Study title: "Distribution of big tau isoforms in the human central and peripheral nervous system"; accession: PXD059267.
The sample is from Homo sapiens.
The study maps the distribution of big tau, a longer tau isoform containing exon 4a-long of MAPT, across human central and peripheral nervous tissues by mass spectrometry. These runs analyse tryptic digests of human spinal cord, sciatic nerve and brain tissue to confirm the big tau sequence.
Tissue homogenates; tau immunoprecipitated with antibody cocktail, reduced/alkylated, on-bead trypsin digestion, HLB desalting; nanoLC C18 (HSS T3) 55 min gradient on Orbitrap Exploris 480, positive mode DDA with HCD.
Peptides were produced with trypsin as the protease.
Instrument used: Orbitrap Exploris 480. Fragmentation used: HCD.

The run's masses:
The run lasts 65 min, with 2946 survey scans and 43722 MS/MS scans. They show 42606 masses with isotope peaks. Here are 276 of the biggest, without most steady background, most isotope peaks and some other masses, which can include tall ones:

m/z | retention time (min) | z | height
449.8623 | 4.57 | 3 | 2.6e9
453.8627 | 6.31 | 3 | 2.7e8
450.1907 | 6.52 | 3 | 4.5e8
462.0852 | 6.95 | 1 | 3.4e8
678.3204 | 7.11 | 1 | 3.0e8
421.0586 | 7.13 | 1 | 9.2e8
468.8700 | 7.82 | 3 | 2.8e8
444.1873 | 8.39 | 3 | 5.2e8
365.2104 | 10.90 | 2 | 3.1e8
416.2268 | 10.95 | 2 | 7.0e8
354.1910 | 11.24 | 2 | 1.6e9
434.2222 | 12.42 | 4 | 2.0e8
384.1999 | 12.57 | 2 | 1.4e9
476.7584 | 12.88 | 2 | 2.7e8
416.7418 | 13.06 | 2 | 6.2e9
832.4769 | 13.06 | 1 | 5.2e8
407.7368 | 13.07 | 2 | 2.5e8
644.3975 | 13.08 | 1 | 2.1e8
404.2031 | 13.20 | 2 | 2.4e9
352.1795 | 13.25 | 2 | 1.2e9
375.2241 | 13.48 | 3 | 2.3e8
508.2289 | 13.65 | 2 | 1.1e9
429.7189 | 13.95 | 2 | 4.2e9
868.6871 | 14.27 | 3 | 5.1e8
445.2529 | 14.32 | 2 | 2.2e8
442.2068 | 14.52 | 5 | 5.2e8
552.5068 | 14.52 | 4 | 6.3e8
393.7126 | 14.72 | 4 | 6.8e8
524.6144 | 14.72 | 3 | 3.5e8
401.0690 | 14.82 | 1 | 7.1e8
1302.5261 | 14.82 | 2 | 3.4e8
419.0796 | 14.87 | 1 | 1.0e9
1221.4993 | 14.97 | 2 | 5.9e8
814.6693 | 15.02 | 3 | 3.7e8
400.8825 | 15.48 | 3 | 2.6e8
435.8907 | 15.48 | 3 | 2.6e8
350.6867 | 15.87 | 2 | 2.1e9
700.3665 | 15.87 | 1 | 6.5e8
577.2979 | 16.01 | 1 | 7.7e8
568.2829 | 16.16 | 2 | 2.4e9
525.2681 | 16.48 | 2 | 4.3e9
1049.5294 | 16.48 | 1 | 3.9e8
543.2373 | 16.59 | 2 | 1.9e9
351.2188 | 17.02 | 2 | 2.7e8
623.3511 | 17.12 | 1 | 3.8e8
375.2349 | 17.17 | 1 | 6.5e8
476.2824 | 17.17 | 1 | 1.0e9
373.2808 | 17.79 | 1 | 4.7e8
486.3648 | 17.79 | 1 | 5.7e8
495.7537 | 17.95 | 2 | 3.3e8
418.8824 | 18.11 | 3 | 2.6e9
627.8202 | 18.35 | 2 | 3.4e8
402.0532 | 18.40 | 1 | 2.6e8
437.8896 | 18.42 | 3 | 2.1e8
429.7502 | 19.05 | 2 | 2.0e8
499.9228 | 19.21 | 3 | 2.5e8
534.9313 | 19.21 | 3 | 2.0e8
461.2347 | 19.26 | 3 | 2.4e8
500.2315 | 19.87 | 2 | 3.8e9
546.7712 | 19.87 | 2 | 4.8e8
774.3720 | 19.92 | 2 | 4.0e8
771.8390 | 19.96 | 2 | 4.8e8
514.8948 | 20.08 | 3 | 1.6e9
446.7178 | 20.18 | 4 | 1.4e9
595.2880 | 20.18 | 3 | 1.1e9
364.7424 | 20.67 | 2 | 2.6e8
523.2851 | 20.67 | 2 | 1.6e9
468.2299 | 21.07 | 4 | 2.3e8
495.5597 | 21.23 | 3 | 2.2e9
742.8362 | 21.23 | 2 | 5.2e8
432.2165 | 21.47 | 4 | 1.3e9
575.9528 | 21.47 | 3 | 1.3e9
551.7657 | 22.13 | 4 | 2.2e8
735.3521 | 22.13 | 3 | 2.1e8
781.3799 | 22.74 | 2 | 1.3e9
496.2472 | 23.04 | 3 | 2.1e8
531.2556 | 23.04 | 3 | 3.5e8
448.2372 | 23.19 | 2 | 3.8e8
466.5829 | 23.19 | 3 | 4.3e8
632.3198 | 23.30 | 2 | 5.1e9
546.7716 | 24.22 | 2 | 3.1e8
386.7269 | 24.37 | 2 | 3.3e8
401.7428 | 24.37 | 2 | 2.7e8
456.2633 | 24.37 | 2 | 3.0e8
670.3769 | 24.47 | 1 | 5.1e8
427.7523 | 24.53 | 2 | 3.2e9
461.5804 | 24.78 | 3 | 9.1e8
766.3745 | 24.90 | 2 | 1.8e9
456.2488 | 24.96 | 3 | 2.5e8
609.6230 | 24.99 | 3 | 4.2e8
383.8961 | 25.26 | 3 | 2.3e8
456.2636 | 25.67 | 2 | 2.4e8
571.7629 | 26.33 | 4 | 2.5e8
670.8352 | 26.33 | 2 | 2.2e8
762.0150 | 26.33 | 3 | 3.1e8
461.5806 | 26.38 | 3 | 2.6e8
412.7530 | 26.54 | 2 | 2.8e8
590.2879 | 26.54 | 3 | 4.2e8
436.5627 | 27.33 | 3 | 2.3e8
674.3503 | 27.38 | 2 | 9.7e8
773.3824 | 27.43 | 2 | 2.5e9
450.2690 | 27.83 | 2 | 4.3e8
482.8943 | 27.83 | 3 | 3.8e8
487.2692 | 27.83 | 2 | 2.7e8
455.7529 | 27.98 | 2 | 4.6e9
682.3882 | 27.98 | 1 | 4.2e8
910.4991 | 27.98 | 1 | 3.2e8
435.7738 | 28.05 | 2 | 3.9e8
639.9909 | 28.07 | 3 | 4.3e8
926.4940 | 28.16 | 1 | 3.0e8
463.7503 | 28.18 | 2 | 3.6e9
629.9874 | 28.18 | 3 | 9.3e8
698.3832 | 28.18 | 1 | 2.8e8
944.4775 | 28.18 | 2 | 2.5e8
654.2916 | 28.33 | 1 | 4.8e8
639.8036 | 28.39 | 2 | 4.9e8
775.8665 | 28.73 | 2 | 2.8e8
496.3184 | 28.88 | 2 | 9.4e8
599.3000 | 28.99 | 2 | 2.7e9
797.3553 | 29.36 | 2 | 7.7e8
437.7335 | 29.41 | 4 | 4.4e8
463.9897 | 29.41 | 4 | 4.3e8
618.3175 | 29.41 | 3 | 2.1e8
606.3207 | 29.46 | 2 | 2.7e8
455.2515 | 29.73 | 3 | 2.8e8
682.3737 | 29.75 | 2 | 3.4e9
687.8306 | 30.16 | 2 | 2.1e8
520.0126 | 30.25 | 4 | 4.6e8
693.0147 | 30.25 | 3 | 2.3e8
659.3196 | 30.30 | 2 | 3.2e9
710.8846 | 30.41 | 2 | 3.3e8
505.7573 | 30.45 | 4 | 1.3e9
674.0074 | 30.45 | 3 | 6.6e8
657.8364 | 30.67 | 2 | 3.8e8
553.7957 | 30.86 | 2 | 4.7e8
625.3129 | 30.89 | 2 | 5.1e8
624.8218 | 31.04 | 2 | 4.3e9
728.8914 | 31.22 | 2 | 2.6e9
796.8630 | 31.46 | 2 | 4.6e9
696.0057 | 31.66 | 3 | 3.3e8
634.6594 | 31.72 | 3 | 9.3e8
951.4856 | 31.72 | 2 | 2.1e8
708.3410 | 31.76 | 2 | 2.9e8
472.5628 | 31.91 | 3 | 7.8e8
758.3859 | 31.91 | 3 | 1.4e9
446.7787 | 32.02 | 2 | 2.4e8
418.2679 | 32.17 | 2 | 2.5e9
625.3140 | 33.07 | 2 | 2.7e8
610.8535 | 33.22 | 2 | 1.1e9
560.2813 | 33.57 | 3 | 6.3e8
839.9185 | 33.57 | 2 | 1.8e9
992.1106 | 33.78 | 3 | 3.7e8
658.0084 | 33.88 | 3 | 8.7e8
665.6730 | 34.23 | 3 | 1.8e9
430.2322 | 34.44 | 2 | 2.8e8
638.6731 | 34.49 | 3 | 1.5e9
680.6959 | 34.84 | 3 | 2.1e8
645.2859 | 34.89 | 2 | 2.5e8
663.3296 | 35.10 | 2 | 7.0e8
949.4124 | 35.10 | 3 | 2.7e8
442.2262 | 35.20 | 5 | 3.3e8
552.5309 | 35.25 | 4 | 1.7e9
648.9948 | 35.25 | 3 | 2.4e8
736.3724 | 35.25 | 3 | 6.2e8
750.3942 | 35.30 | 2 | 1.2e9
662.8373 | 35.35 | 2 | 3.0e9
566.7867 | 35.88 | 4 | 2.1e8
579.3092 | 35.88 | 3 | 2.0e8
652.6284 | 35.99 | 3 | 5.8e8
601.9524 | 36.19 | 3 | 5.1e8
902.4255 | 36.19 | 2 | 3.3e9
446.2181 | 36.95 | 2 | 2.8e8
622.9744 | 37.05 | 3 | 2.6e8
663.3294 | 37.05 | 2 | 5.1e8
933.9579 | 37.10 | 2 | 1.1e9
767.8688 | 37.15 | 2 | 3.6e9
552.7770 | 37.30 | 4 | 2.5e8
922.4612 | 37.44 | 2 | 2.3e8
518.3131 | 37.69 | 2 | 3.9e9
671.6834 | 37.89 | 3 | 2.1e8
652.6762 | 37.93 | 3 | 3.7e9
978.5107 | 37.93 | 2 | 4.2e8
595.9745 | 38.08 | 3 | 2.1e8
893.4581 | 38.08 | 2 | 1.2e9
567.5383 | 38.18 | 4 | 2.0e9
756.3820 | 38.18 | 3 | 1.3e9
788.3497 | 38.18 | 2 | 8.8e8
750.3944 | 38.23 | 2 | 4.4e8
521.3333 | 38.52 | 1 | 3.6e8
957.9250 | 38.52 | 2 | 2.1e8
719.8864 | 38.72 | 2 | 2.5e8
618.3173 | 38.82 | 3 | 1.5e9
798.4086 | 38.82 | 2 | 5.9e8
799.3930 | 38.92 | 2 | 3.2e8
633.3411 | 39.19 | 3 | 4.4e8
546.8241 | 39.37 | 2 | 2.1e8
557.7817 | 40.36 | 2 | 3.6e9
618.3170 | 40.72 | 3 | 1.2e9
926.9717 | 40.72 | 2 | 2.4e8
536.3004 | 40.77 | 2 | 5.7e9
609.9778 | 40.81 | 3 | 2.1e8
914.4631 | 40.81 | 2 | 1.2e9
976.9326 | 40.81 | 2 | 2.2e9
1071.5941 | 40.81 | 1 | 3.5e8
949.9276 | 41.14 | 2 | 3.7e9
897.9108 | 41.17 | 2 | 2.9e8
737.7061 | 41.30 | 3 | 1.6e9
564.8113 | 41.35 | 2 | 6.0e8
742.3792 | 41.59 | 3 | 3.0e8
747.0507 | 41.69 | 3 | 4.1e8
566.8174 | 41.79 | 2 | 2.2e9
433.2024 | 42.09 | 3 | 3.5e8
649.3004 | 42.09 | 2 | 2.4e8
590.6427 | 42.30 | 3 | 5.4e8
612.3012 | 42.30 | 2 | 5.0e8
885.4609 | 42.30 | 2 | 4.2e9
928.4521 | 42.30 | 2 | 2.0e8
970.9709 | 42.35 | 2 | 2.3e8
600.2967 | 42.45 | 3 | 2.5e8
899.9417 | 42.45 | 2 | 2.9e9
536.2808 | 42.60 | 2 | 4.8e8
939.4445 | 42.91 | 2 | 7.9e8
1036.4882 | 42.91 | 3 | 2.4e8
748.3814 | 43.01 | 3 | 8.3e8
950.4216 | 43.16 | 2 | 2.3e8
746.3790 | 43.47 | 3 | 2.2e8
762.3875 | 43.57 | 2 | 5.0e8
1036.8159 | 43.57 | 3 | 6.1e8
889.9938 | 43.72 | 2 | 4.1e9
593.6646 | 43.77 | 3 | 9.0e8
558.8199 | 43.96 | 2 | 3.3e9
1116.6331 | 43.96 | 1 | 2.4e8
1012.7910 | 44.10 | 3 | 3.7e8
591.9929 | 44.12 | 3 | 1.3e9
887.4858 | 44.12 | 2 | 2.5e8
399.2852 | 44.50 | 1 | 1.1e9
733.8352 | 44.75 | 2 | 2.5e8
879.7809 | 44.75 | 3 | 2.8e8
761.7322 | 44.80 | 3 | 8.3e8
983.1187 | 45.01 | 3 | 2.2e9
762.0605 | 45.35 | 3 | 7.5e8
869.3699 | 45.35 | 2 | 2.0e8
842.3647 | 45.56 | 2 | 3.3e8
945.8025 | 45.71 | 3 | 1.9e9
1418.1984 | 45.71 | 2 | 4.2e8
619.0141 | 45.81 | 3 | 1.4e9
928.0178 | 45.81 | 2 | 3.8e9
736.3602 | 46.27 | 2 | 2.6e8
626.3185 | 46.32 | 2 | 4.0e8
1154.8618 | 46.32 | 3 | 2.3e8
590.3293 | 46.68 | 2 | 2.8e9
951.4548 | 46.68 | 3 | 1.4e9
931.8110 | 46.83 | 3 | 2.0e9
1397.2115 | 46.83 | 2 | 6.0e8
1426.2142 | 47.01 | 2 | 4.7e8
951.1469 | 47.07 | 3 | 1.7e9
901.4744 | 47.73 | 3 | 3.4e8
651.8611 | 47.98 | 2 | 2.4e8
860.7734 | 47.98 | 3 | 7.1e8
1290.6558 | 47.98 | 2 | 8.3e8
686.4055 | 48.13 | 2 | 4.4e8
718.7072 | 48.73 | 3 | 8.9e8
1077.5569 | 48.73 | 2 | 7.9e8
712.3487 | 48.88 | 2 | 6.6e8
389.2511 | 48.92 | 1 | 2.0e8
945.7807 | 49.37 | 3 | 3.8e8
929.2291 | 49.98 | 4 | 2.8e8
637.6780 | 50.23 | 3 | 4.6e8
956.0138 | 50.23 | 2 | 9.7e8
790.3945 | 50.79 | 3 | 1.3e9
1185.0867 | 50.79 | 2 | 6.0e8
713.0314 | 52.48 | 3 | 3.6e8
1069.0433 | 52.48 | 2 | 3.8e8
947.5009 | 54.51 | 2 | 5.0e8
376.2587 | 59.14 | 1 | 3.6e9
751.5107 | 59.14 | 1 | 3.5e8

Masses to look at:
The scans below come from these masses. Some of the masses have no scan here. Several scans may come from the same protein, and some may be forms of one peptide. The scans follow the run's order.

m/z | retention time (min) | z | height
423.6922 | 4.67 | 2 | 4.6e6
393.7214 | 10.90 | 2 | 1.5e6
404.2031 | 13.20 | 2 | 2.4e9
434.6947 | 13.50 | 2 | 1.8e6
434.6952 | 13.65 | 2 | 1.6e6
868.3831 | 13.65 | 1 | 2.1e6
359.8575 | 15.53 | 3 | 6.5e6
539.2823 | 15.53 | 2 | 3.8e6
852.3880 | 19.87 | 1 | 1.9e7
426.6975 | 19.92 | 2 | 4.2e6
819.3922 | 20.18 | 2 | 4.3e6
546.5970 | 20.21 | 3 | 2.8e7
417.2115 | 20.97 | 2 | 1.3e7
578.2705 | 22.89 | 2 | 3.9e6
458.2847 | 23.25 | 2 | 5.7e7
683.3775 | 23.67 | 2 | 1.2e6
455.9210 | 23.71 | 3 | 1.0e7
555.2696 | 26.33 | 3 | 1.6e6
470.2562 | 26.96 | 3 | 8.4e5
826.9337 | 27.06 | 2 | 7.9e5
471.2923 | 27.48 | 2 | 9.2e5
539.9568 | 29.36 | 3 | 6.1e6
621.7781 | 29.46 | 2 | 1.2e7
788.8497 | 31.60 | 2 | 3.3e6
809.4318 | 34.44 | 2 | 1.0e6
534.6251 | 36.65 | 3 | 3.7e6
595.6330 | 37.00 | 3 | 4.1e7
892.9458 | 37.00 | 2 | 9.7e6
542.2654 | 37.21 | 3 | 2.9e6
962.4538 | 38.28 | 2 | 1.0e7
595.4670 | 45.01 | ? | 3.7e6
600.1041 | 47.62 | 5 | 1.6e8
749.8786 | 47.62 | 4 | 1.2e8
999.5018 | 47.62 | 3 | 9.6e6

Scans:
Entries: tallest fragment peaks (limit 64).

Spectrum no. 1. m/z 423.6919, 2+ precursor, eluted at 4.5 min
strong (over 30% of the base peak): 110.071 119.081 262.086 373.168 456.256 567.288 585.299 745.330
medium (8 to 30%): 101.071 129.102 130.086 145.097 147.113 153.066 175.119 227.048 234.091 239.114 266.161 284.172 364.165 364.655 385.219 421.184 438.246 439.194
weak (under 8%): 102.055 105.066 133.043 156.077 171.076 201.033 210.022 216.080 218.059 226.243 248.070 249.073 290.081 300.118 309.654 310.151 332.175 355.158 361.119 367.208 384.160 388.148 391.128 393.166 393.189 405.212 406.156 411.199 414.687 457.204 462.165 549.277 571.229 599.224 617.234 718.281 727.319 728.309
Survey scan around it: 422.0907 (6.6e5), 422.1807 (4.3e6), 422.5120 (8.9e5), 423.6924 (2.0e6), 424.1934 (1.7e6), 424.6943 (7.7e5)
Fragment annotation: 102.055 = immonium E | 110.071 = immonium H | 129.102 = y1-H2O | 130.086 = y1-NH3 | 133.043 = immonium C(cam) | 147.113 = y1 | 234.091 = a2 | 239.114 = int(TH) | 262.086 = b2 | 266.161 = y2-H2O | 284.172 = y2 | 290.081 = int(C(cam)E) | 310.151 = int(ATH) | 361.119 = int(C(cam)EA) | 364.165 = y6-H2O²⁺ | 364.655 = y6-NH3²⁺ | 367.208 = y3-H2O | 373.168 = y6²⁺ | 385.219 = y3 | 391.128 = b3 | 414.687 = precursor-H2O²⁺ | 438.246 = y4-H2O | 439.194 = int(EATH) | 456.256 = y4 | 462.165 = b4 | 567.288 = y5-H2O | 585.299 = y5 | 727.319 = y6-H2O | 728.309 = y6-NH3 | 745.330 = y6
First choice: TC(cam)EATHK - 0.99

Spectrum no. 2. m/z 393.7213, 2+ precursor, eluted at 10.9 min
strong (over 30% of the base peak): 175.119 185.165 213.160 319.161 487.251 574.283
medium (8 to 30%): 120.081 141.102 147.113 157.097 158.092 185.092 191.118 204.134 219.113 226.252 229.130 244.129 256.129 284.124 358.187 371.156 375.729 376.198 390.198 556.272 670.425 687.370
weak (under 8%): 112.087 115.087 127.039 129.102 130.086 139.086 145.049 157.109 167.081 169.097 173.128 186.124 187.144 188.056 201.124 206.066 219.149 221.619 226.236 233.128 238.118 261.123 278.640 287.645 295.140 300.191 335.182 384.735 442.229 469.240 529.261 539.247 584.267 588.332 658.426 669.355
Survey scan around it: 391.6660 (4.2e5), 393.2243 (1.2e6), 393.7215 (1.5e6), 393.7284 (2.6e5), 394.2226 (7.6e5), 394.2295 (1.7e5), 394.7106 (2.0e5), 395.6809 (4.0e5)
Fragment annotation: 129.102 = y1-H2O | 130.086 = y1-NH3 | 141.102 = int(PA-CO) | 147.113 = y1 | 157.097 = int(SP-CO) | 167.081 = int(SP-H2O) | 169.097 = int(PA) | 173.128 = int(LS-CO) | 185.092 = int(SP) | 185.165 = a2 | 201.124 = int(LS) | 213.160 = b2 | 238.118 = int(SPA-H2O) | 244.129 = y4²⁺ | 256.129 = int(SPA) | 278.640 = y5-H2O²⁺ | 287.645 = y5²⁺ | 300.191 = b3 | 319.161 = y2 | 335.182 = y6-H2O²⁺ | 390.198 = y3 | 469.240 = y4-H2O | 487.251 = y4 | 556.272 = y5-H2O | 574.283 = y5 | 669.355 = y6-H2O | 687.370 = y6
First choice: VLSPAD(cam)K - 0.70
Source protein: Hemoglobin subunit alpha (HBA1, P69905) (or a close relative), if the peptide is right

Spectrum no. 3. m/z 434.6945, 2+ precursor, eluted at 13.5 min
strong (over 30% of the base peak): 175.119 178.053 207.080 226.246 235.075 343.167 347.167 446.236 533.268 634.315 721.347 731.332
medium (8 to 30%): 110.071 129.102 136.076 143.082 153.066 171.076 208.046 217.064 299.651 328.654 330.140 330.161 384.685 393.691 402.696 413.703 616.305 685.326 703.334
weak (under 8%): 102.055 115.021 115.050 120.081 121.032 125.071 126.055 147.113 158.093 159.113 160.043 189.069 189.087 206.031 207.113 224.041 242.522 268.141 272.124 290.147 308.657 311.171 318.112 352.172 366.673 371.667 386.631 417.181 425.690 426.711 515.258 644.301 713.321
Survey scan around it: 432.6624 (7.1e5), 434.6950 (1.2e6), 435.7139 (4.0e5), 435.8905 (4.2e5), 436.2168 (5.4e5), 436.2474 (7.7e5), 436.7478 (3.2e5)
Fragment annotation: 158.093 = y1-NH3 | 171.076 = b2-CH4SO | 175.119 = y1 | 189.087 = int(ST) | 207.080 = a2 | 217.064 = b2-H2O | 235.075 = b2 | 272.124 = b3-CH4SO | 290.147 = y2 | 308.657 = y6-H2O²⁺ | 318.112 = b3-H2O | 330.140 = y3-NH3 | 347.167 = y3 | 352.172 = y7-H2O²⁺ | 402.696 = precursor-CH4SO²⁺ | 425.690 = precursor-H2O²⁺ | 446.236 = y4 | 515.258 = y5-H2O | 533.268 = y5 | 616.305 = y6-H2O | 634.315 = y6 | 703.334 = y7-H2O | 721.347 = y7
First choice: M(ox)STSVGDR - 0.99

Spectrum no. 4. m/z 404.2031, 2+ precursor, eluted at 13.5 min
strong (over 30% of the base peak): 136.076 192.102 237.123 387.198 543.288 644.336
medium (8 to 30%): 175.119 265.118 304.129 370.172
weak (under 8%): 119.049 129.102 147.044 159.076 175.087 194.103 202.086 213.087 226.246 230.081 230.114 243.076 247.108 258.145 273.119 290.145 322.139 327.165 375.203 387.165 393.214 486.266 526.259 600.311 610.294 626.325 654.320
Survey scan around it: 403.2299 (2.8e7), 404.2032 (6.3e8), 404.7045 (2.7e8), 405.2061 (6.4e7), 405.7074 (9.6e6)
Fragment annotation: 136.076 = immonium Y | 159.076 = int(TG) | 175.119 = y1 | 213.087 = int(PD) | 237.123 = a2 | 247.108 = b2-H2O | 258.145 = int(TGV) | 265.118 = b2 | 273.119 = y2-NH3 | 290.145 = y2 | 304.129 = b3-H2O | 322.139 = b3 | 370.172 = y3-NH3 | 387.198 = y3 | 486.266 = y4 | 526.259 = y5-NH3 | 543.288 = y5 | 626.325 = y6-H2O | 644.336 = y6
First choice: YTGVPDR - 0.99

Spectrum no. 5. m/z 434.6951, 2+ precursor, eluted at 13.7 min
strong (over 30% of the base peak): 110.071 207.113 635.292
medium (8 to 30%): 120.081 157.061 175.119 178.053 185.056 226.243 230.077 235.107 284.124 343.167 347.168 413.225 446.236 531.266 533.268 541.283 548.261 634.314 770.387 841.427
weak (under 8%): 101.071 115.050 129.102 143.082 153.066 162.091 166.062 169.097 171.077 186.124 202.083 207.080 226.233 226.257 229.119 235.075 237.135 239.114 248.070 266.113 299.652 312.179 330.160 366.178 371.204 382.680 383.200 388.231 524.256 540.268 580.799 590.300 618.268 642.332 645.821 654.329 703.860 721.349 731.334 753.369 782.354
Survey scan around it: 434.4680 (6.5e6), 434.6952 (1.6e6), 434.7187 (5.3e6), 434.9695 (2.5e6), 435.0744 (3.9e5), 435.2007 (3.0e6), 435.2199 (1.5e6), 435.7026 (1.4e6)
Same precursor as scan 3 and at about the same time. Shared peaks include scan 3's b2, y1, y3, y4, y5, y6 and y7.
Fragment annotation: 171.077 = b2-CH4SO | 175.119 = y1 | 207.080 = a2 | 235.075 = b2 | 347.168 = y3 | 446.236 = y4 | 533.268 = y5 | 634.314 = y6 | 721.349 = y7
First choice: M(ox)STSVGDR - 0.90

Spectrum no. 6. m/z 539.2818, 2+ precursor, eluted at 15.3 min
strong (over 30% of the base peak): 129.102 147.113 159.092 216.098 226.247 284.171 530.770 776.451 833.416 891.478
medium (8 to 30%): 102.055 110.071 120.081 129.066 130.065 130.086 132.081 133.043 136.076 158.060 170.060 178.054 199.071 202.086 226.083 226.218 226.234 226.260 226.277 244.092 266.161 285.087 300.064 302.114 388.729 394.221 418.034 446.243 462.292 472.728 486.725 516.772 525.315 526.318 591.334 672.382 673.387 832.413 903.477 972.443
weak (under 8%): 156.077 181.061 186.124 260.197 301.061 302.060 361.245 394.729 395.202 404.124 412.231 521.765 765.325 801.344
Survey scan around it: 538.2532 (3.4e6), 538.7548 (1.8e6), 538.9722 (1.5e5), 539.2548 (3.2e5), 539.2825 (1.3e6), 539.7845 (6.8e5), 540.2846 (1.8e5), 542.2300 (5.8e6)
Fragment annotation: 102.055 = immonium E | 129.102 = y1-H2O | 130.086 = y1-NH3 | 147.113 = y1 | 159.092 = immonium W | 260.197 = y2 | 302.114 = b2 | 361.245 = y3 | 388.729 = y7²⁺ | 446.243 = y8²⁺ | 462.292 = y4 | 530.770 = precursor-NH3²⁺ | 591.334 = y5 | 776.451 = y7 | 801.344 = b7-NH3 | 891.478 = y8
First choice: WDGKETTIK - 0.99
Source protein: Myelin P2 protein (PMP2, P02689)

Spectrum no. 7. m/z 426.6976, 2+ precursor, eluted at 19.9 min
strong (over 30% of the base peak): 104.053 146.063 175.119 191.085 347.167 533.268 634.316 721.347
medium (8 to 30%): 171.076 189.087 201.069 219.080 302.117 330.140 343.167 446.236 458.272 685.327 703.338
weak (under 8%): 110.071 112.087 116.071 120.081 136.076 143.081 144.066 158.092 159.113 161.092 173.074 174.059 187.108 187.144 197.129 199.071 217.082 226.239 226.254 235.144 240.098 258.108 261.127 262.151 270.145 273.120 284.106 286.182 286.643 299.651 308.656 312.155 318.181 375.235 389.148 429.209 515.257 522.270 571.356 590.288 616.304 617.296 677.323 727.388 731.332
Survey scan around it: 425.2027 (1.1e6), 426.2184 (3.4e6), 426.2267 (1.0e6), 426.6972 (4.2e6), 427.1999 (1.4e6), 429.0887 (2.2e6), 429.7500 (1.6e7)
Compared with scan 3, the neutral mass is about 15.99 Da lighter. Shared peaks include scan 3's y1, y3, y4, y5, y6 and y7. Shifted by that mass: scan 3's b2 to 219.080.
Fragment annotation: 104.053 = immonium M | 112.087 = immonium R-NH3 | 158.092 = y1-NH3 | 159.113 = int(SV-CO) | 161.092 = int(ST-CO) | 171.076 = int(ST-H2O) | 175.119 = y1 | 187.108 = int(SV) | 189.087 = int(ST) | 191.085 = a2 | 201.069 = b2-H2O | 219.080 = b2 | 273.120 = y2-NH3 | 302.117 = b3-H2O | 308.656 = y6-H2O²⁺ | 330.140 = y3-NH3 | 347.167 = y3 | 389.148 = b4-H2O | 429.209 = y4-NH3 | 446.236 = y4 | 515.257 = y5-H2O | 533.268 = y5 | 616.304 = y6-H2O | 634.316 = y6 | 703.338 = y7-H2O | 721.347 = y7
First choice: MSTSVGDR - 0.99

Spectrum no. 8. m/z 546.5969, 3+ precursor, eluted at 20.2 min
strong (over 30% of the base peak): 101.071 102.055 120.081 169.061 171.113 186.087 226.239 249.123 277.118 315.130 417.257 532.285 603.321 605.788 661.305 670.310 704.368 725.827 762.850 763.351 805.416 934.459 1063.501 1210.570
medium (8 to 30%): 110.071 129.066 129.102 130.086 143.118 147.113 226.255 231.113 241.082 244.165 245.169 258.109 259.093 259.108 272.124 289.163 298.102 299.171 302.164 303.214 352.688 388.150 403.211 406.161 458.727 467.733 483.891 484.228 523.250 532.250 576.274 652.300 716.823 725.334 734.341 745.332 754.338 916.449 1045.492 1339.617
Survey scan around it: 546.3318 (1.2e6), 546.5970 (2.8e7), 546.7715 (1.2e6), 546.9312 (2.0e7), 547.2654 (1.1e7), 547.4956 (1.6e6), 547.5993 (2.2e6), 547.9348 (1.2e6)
Fragment annotation: 101.071 = immonium Q | 102.055 = immonium E | 120.081 = immonium F | 129.102 = y1-H2O | 130.086 = y1-NH3 | 143.118 = a2 | 147.113 = y1 | 171.113 = b2 | 186.087 = int(GQ) | 241.082 = int(EE-H2O) | 249.123 = int(EF-CO) | 258.109 = int(QE) | 259.093 = int(EE) | 259.108 = int(EF-H2O) | 277.118 = int(EF) | 299.171 = b3 | 302.164 = y5²⁺ | 303.214 = y2 | 315.130 = int(GQE) | 352.688 = y6²⁺ | 388.150 = int(EFE-H2O) | 403.211 = y7²⁺ | 406.161 = int(EFE) | 417.257 = y3 | 458.727 = y8-H2O²⁺ | 467.733 = y8²⁺ | 523.250 = y9-H2O²⁺ | 532.250 = y9²⁺ | 532.285 = y4 | 603.321 = y5 | 605.788 = y10²⁺ | 661.305 = y11-H2O²⁺ | 670.310 = y11²⁺ | 704.368 = y6 | 725.334 = y12-H2O²⁺ | 725.827 = y12-NH3²⁺ | 734.341 = y12²⁺ | 754.338 = y13-NH3²⁺ | 762.850 = y13²⁺ | 763.351 = y13²⁺ 13C | 805.416 = y7 | 916.449 = y8-H2O | 934.459 = y8 | 1045.492 = y9-H2O | 1063.501 = y9 | 1210.570 = y10 | 1339.617 = y11
First choice: LGQEFEETTADNRK - 0.99
Source protein: Myelin P2 protein (PMP2, P02689)

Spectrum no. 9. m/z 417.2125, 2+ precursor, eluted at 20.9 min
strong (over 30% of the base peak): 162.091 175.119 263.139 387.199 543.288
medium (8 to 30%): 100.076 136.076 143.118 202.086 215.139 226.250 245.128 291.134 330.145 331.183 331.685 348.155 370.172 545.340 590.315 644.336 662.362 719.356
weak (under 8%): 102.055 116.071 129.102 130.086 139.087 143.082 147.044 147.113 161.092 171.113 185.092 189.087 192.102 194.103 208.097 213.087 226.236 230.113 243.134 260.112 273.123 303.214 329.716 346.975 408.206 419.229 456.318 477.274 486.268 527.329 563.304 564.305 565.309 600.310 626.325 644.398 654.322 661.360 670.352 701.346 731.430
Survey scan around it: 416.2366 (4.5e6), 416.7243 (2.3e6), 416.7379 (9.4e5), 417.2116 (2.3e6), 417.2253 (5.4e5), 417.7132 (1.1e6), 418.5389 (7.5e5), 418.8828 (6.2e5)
Compared with scan 4, the neutral mass is about 26.02 Da heavier. Recurring here: scan 4's y1, y3, y4, y5 and y6. Shifted by that mass: scan 4's b2 to 291.134, b3 to 348.155.
Fragment annotation: 136.076 = immonium Y | 162.091 = a1 | 175.119 = y1 | 185.092 = int(PD-CO) | 213.087 = int(PD) | 263.139 = a2 | 273.123 = b2-H2O | 291.134 = b2 | 330.145 = b3-H2O | 348.155 = b3 | 370.172 = y3-NH3 | 387.199 = y3 | 408.206 = precursor-H2O²⁺ | 486.268 = y4 | 543.288 = y5 | 626.325 = y6-H2O | 644.336 = y6
First choice: (+26)-YTGVPDR - 0.85

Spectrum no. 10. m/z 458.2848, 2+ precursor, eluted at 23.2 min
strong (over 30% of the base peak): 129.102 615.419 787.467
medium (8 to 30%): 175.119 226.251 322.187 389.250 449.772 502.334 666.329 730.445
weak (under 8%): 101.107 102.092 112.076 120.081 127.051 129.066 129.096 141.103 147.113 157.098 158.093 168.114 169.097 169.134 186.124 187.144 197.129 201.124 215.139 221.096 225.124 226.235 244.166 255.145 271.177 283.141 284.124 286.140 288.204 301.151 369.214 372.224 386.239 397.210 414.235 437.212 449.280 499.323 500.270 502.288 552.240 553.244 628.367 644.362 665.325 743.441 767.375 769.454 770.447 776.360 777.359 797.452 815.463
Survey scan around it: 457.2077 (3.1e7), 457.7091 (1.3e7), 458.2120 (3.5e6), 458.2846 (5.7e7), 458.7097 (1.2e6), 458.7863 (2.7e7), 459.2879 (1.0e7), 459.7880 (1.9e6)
Fragment annotation: 101.107 = a1 | 158.093 = y1-NH3 | 168.114 = b2-H2O | 169.097 = b2-NH3 | 175.119 = y1 | 186.124 = b2 | 187.144 = int(IT-CO) | 197.129 = int(IT-H2O) | 215.139 = int(IT) | 271.177 = y2-NH3 | 283.141 = b3-H2O | 284.124 = b3-NH3 | 286.140 = int(GDI) | 288.204 = y2 | 301.151 = b3 | 372.224 = y3-NH3 | 386.239 = a4 | 389.250 = y3 | 397.210 = b4-NH3 | 414.235 = b4 | 449.280 = precursor-H2O²⁺ | 449.772 = precursor-NH3²⁺ | 502.334 = y4 | 615.419 = y5 | 628.367 = b6 | 730.445 = y6 | 769.454 = y7-H2O | 770.447 = y7-NH3 | 787.467 = y7
First choice: KGDIITIR - 0.99
Source protein: Myelin P2 protein (PMP2, P02689)

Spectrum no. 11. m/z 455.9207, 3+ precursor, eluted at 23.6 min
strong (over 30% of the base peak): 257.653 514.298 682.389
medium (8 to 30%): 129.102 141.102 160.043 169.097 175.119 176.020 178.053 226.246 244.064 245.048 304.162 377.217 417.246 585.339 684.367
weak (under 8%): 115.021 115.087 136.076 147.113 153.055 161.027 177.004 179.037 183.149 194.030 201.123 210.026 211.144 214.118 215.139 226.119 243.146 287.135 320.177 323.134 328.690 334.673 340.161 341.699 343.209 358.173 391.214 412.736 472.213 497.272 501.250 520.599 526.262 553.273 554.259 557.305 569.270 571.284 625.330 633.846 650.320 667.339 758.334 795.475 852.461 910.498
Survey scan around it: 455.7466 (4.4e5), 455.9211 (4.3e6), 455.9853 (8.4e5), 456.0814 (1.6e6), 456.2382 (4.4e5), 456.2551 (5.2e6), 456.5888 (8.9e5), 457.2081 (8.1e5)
Fragment annotation: 141.102 = int(PA-CO) | 169.097 = int(PA) | 175.119 = y1 | 183.149 = int(LP-CO) | 211.144 = int(LP) | 214.118 = b2 | 243.146 = int(NK) | 257.653 = y4²⁺ | 287.135 = y2-NH3 | 304.162 = y2 | 341.699 = y6²⁺ | 358.173 = int(NKD) | 391.214 = b7²⁺ | 417.246 = y3 | 472.213 = int(NNKD) | 497.272 = y4-NH3 | 514.298 = y4 | 553.273 = b5-H2O | 554.259 = b5-NH3 | 571.284 = b5 | 585.339 = y5 | 625.330 = y11-NH3²⁺ | 633.846 = y11²⁺ | 667.339 = b6-NH3 | 682.389 = y6 | 684.367 = b6 | 795.475 = y7 | 852.461 = b8 | 910.498 = y8
First choice: VNNKDLPAPIER - 0.99

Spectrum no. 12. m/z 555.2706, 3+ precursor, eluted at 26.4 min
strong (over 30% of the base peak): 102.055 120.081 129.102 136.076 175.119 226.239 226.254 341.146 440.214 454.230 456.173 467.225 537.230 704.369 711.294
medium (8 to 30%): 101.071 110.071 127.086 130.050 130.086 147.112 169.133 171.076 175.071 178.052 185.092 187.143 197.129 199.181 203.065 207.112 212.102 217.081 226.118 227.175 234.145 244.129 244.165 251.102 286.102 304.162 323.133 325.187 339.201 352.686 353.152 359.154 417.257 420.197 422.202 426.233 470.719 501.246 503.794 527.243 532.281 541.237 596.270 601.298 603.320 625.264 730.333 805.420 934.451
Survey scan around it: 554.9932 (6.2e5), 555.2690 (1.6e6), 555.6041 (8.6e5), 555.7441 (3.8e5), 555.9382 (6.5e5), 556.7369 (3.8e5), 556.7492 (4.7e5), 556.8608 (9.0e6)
Compared with scan 8, this peptide measures about 26.02 Da heavier. The peaks in common include scan 8's y1, y3, y4, y5, y6, y6²⁺, y7 and y8. Shifted by that mass: that scan's b2 to 197.129, b3 to 325.187.
Fragment annotation: 101.071 = immonium Q | 102.055 = immonium E | 120.081 = immonium F | 129.102 = y1-H2O | 130.086 = y1-NH3 | 147.112 = y1 | 169.133 = a2 | 197.129 = b2 | 325.187 = b3 | 352.686 = y6²⁺ | 417.257 = y3 | 426.233 = a4 | 454.230 = b4 | 532.281 = y4 | 601.298 = b5 | 603.320 = y5 | 704.369 = y6 | 730.333 = b6 | 805.420 = y7 | 934.451 = y8
First choice: (+26)-LGQEFEETTADNRK - 0.90
Source protein: Myelin P2 protein (PMP2, P02689)

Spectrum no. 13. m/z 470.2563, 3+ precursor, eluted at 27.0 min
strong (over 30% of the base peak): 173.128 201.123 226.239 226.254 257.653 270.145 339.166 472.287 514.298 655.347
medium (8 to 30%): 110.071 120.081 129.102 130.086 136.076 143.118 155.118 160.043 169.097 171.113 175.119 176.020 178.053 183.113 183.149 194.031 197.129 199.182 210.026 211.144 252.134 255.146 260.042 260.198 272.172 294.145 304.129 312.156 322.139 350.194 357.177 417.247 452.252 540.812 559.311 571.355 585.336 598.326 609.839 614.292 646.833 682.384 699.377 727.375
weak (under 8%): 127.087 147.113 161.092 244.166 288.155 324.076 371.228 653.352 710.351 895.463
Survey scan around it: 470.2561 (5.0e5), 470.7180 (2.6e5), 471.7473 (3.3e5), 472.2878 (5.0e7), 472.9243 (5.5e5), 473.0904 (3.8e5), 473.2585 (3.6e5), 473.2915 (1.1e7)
Fragment annotation: nothing assigned
First choice: no peptide assigned

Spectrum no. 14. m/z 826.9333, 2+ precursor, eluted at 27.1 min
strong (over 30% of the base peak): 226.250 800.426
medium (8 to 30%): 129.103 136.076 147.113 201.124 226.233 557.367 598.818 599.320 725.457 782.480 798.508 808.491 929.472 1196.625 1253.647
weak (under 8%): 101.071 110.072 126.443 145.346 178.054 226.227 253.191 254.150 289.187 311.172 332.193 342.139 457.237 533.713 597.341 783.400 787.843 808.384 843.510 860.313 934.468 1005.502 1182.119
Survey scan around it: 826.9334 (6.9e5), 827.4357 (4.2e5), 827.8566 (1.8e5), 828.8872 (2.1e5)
Fragment annotation: 101.071 = immonium Q | 129.103 = y1-H2O | 147.113 = y1 | 201.124 = b2 | 254.150 = b3-H2O | 332.193 = y3 | 457.237 = b5 | 598.818 = y12²⁺ | 599.320 = y6-NH3 | 783.400 = y8-NH3 | 800.426 = y8 | 929.472 = y9 | 1196.625 = y12 | 1253.647 = y13
First choice: VTAQGPGLEPSGNIANK - 0.90
Source protein: Filamin-A (FLNA, P21333)

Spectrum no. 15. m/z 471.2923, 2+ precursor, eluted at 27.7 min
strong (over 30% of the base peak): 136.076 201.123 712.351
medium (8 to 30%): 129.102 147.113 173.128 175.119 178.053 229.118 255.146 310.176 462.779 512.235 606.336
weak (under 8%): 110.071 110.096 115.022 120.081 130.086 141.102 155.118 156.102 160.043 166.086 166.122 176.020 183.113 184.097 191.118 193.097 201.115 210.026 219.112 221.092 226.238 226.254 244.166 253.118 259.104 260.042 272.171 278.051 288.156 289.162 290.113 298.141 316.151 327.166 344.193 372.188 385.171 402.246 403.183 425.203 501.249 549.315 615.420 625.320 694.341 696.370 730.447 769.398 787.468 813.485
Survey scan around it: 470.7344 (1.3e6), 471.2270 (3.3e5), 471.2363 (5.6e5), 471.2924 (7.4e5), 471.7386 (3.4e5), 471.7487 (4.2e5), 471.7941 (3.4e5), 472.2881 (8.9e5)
Fragment annotation: nothing assigned
First choice: unknown

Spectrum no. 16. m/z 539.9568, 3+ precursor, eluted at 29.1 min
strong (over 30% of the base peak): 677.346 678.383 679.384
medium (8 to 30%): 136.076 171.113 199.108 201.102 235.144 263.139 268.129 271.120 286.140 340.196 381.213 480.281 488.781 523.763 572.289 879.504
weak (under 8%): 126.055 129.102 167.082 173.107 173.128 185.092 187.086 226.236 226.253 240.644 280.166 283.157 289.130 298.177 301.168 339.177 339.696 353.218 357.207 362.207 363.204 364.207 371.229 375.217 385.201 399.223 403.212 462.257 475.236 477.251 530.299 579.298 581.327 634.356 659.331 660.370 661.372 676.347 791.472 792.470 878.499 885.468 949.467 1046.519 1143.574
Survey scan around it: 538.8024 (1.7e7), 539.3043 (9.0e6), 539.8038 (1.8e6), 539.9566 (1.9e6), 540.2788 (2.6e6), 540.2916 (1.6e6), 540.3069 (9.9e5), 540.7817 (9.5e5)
Fragment annotation: 129.102 = y1-H2O | 136.076 = immonium Y | 235.144 = a2 | 263.139 = b2 | 362.207 = b3 | 475.236 = y8²⁺ | 523.763 = y9²⁺ | 572.289 = y10²⁺ | 885.468 = y8-CH4SO | 949.467 = y8 | 1046.519 = y9 | 1143.574 = y10
First choice: VYVLPPPAEEM(ox)TKK - 0.70; or VYVLPPP(ox)AEEMTKK - 0.05

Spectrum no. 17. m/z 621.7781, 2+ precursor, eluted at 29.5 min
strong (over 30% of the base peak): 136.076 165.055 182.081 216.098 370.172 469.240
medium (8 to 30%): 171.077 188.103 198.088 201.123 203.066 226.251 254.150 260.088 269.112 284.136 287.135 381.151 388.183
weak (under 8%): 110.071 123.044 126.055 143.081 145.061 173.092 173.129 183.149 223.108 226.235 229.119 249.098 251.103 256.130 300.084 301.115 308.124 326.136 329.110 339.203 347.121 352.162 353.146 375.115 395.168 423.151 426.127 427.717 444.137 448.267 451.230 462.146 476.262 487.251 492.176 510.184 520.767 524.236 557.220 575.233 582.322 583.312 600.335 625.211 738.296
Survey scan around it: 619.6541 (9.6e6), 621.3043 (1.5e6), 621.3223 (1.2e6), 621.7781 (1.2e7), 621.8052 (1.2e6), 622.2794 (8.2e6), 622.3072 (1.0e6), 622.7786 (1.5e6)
Fragment annotation: 136.076 = immonium Y | 145.061 = int(GS) | 173.092 = int(TA) | 173.129 = int(TV-CO) | 182.081 = y1 | 188.103 = a2 | 198.088 = b2-H2O | 201.123 = int(TV) | 203.066 = int(DS) | 216.098 = b2 | 229.119 = int(LD) | 251.103 = y2-H2O | 260.088 = int(SDG) | 269.112 = y2 | 287.135 = b3 | 308.124 = y3-H2O | 326.136 = y3 | 347.121 = int(SDGS) | 370.172 = b4-H2O | 375.115 = int(DSDG) | 388.183 = b4 | 423.151 = y4-H2O | 469.240 = b5-H2O | 487.251 = b5 | 510.184 = y5-H2O | 582.322 = b6-H2O | 583.312 = b6-NH3 | 600.335 = b6 | 625.211 = y6-H2O | 738.296 = y7-H2O
First choice: NTATVLDSDGSY - 0.99

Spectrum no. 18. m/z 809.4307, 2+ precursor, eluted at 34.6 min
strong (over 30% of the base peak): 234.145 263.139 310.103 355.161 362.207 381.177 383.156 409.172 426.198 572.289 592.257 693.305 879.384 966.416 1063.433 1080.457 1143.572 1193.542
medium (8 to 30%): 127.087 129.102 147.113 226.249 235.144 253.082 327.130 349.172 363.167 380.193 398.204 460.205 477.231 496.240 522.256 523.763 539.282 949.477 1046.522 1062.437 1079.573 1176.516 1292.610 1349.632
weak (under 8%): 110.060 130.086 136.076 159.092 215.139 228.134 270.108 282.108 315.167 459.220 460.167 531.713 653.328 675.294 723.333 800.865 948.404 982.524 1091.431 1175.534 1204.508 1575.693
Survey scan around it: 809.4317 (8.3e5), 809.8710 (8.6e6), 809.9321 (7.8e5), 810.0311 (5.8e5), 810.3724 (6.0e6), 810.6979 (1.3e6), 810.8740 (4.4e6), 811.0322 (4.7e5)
Fragment annotation: 129.102 = y1-H2O | 130.086 = y1-NH3 | 136.076 = immonium Y | 147.113 = y1 | 235.144 = a2 | 263.139 = b2 | 362.207 = b3 | 523.763 = y9²⁺ | 572.289 = y10²⁺ | 982.524 = y9-CH4SO | 1046.522 = y9 | 1079.573 = y10-CH4SO | 1143.572 = y10
First choice: VYVLPPPAEEM(ox)TKK - 0.60; or VYVLPPP(ox)AEEMTKK - 0.25; or VYVLPP(ox)PAEEMTKK - 0.05

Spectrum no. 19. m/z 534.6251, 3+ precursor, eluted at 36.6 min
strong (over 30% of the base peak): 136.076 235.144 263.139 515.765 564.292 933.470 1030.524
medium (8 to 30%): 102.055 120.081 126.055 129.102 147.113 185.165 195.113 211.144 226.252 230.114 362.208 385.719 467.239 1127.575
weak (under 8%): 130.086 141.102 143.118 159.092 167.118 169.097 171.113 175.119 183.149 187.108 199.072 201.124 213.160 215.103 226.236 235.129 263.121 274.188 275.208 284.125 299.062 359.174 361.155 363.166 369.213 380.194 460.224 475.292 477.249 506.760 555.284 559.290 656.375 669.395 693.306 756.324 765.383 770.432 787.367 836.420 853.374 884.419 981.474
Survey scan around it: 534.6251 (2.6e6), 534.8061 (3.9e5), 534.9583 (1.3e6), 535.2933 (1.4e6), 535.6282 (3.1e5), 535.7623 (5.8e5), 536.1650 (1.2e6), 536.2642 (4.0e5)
Fragment annotation: 102.055 = immonium E | 129.102 = y1-H2O | 130.086 = y1-NH3 | 136.076 = immonium Y | 141.102 = int(PA-CO) | 147.113 = y1 | 167.118 = int(PP-CO) | 169.097 = int(PA) | 183.149 = int(LP-CO) | 185.165 = int(VL-CO) | 195.113 = int(PP) | 211.144 = int(LP) | 213.160 = int(VL) | 235.144 = a2 | 263.139 = b2 | 275.208 = y2 | 362.208 = b3 | 467.239 = y8²⁺ | 475.292 = b4 | 506.760 = y9-H2O²⁺ | 515.765 = y9²⁺ | 555.284 = y10-H2O²⁺ | 564.292 = y10²⁺ | 669.395 = b6 | 765.383 = y6 | 836.420 = y7 | 933.470 = y8 | 1030.524 = y9 | 1127.575 = y10
First choice: VYVLPPPAEEMTKK - 0.99

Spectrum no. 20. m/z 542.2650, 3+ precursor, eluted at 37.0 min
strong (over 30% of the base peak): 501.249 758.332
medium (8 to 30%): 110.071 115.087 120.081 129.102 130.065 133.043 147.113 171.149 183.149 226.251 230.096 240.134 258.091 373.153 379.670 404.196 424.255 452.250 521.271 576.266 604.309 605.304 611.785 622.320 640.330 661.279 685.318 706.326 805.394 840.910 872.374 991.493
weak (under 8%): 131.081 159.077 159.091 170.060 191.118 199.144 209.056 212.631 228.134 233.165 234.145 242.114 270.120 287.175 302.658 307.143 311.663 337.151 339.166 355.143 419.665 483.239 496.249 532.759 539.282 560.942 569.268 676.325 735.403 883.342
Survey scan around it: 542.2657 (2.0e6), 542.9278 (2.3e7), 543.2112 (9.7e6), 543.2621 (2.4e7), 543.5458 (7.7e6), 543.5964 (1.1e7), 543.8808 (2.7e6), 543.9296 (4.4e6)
Fragment annotation: 129.102 = y1-H2O | 133.043 = immonium C(cam) | 147.113 = y1 | 228.134 = int(IN) | 230.096 = int(PC(cam)-CO) | 242.114 = b3 | 258.091 = int(PC(cam)) | 307.143 = y2 | 339.166 = b4 | 355.143 = int(PC(cam)P) | 379.670 = y6²⁺ | 404.196 = y3 | 424.255 = a5 | 452.250 = b5 | 483.239 = y4-H2O | 501.249 = y4 | 521.271 = b6-H2O | 539.282 = b6 | 622.320 = b7-H2O | 640.330 = b7 | 661.279 = y5 | 735.403 = b8-H2O | 758.332 = y6 | 872.374 = y7
First choice: PSGPISTINPC(cam)PPC(cam)K - 0.99

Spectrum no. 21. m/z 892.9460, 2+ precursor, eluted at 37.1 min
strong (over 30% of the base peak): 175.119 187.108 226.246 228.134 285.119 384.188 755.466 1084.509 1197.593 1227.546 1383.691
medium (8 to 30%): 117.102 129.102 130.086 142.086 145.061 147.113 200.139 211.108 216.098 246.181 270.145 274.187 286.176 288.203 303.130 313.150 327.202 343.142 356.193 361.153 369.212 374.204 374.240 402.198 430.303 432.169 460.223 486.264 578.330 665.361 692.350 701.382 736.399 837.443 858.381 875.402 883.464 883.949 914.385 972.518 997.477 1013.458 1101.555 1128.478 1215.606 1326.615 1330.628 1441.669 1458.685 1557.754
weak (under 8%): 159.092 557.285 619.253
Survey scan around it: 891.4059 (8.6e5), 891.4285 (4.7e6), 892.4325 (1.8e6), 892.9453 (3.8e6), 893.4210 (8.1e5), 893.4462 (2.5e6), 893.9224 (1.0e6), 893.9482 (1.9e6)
Fragment annotation: 129.102 = y1-H2O | 130.086 = y1-NH3 | 147.113 = y1 | 200.139 = a2 | 211.108 = b2-NH3 | 228.134 = b2 | 246.181 = y2 | 327.202 = b3 | 356.193 = int(QVQ) | 430.303 = y4 | 755.466 = y7 | 883.949 = precursor-H2O²⁺ | 972.518 = y9 | 1101.555 = y10 | 1197.593 = y11-H2O | 1215.606 = y11 | 1330.628 = y12 | 1441.669 = y13-NH3 | 1458.685 = y13 | 1557.754 = y14
First choice: VQVQDNEGC(cam)PVEALVK - 0.99
Source protein: Filamin-A (FLNA, P21333)

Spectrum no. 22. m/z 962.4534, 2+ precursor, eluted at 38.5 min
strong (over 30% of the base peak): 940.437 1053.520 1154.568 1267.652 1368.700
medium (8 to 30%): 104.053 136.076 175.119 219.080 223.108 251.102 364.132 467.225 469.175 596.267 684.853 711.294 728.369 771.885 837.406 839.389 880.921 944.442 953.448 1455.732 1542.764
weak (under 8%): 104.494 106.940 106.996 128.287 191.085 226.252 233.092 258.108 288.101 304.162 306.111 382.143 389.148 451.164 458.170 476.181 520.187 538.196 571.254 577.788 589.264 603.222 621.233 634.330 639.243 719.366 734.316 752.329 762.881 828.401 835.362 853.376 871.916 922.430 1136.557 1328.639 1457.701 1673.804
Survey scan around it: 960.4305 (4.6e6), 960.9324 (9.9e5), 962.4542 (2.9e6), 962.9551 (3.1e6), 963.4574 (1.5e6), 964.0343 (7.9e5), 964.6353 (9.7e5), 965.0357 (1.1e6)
Fragment annotation: 104.053 = immonium M | 136.076 = immonium Y | 175.119 = y1 | 191.085 = int(SM-CO) | 219.080 = int(SM) | 223.108 = a2 | 233.092 = b2-H2O | 251.102 = b2 | 288.101 = int(SMS-H2O) | 304.162 = y2 | 306.111 = int(SMS) | 364.132 = b3-H2O | 382.143 = b3 | 451.164 = b4-H2O | 467.225 = y3 | 469.175 = b4 | 538.196 = b5-H2O | 577.788 = y9²⁺ | 596.267 = y4 | 634.330 = y10²⁺ | 639.243 = b6-H2O | 684.853 = y11²⁺ | 711.294 = y5 | 719.366 = y12-H2O²⁺ | 728.369 = y12²⁺ | 752.329 = b7-H2O | 762.881 = y13-H2O²⁺ | 771.885 = y13²⁺ | 828.401 = y14-H2O²⁺ | 837.406 = y14²⁺ | 839.389 = y6 | 853.376 = b8-H2O | 871.916 = y15-H2O²⁺ | 880.921 = y15²⁺ | 922.430 = y7-H2O | 940.437 = y7 | 953.448 = precursor-H2O²⁺ | 1053.520 = y8 | 1136.557 = y9-H2O | 1154.568 = y9 | 1267.652 = y10 | 1328.639 = b12 | 1368.700 = y11 | 1455.732 = y12 | 1542.764 = y13 | 1673.804 = y14
First choice: YSMSSTLTLTKDEYER - 0.99

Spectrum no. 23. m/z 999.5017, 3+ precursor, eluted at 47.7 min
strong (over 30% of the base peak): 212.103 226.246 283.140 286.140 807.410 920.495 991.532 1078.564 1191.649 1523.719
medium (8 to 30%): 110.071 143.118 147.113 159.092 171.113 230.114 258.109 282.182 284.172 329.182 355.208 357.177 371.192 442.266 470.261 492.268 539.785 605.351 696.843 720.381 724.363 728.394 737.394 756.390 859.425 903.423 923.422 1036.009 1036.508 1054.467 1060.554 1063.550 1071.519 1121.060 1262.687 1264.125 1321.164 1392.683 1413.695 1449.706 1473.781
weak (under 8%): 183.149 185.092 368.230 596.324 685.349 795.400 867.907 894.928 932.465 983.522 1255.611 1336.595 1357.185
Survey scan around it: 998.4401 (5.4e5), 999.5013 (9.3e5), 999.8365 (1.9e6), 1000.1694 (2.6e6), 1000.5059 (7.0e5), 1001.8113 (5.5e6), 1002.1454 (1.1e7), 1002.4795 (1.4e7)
Fragment annotation: 110.071 = immonium H | 143.118 = a2 | 147.113 = y1 | 171.113 = b2 | 212.103 = int(PN) | 258.109 = int(ADA) | 283.140 = int(PNA) | 284.172 = y2 | 286.140 = b3 | 329.182 = a4 | 355.208 = y3 | 357.177 = b4 | 371.192 = int(ADAL) | 442.266 = a5 | 470.261 = b5 | 492.268 = y4 | 539.785 = y10²⁺ | 596.324 = y11²⁺ | 605.351 = y5 | 685.349 = b7 | 696.843 = b14²⁺ | 720.381 = y6 | 728.394 = y14-H2O²⁺ | 737.394 = y14²⁺ | 756.390 = b8 | 807.410 = y7 | 867.907 = b17²⁺ | 903.423 = b18²⁺ | 920.495 = y8 | 991.532 = y9 | 1036.009 = y19²⁺ | 1036.508 = y19²⁺ 13C | 1060.554 = y10-H2O | 1063.550 = b11 | 1071.519 = y20²⁺ | 1078.564 = y10 | 1121.060 = y21²⁺ | 1191.649 = y11 | 1255.611 = y24-NH3²⁺ | 1262.687 = y12 | 1264.125 = y24²⁺ | 1392.683 = b14 | 1413.695 = y27²⁺ | 1473.781 = y14 | 1523.719 = b15
First choice: VADALTNAVAHVDDMPNALSALSDLHAHK - 0.99
Source protein: Hemoglobin subunit alpha (HBA1, P69905) (or a close relative)

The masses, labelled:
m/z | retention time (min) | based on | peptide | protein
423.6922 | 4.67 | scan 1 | TC(cam)EATHK | -
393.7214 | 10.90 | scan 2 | VLSPAD(cam)K (uncertain) | HBA1 (or a close relative), if the peptide is right
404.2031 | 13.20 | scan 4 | YTGVPDR | -
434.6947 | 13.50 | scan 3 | M(ox)STSVGDR | -
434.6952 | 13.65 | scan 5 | M(ox)STSVGDR | -
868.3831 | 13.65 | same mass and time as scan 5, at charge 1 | M(ox)STSVGDR | -
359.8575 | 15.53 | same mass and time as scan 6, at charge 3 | WDGKETTIK | PMP2
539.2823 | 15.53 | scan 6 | WDGKETTIK | PMP2
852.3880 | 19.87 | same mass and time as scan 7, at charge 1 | MSTSVGDR | -
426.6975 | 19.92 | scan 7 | MSTSVGDR | -
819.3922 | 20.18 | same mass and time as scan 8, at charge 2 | LGQEFEETTADNRK | PMP2
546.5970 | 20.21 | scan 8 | LGQEFEETTADNRK | PMP2
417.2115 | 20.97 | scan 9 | (+26)-YTGVPDR | -
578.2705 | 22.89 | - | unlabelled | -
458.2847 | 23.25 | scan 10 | KGDIITIR | PMP2
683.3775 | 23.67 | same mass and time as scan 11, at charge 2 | VNNKDLPAPIER | -
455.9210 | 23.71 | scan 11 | VNNKDLPAPIER | -
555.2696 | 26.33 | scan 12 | (+26)-LGQEFEETTADNRK | PMP2
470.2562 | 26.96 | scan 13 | unlabelled | -
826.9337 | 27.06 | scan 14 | VTAQGPGLEPSGNIANK | FLNA
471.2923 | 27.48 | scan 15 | unlabelled | -
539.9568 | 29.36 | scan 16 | VYVLPPPAEEM(ox)TKK (uncertain) | -
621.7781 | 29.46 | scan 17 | NTATVLDSDGSY | -
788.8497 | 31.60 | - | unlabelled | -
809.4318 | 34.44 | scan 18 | VYVLPPPAEEM(ox)TKK (site uncertain) | -
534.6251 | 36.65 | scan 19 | VYVLPPPAEEMTKK | -
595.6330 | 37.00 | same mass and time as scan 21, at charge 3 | VQVQDNEGC(cam)PVEALVK | FLNA
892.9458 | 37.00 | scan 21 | VQVQDNEGC(cam)PVEALVK | FLNA
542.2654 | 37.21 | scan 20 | PSGPISTINPC(cam)PPC(cam)K | -
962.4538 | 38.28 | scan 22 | YSMSSTLTLTKDEYER | -
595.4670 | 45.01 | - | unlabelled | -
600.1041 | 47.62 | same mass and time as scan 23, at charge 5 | VADALTNAVAHVDDMPNALSALSDLHAHK | HBA1 (or a close relative)
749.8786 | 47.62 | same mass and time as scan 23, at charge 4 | VADALTNAVAHVDDMPNALSALSDLHAHK | HBA1 (or a close relative)
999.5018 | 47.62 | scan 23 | VADALTNAVAHVDDMPNALSALSDLHAHK | HBA1 (or a close relative)

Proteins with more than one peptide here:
- Scans 6, 8, 10 and 12: 3 peptides of Myelin P2 protein (PMP2, P02689). These scans cover residues 46-53, 67-80 and 98-106 of its 132 residues.
- Scans 14 and 21: 2 peptides of Filamin-A (FLNA, P21333). These scans cover residues 384-400 and 709-724 of its 2647 residues.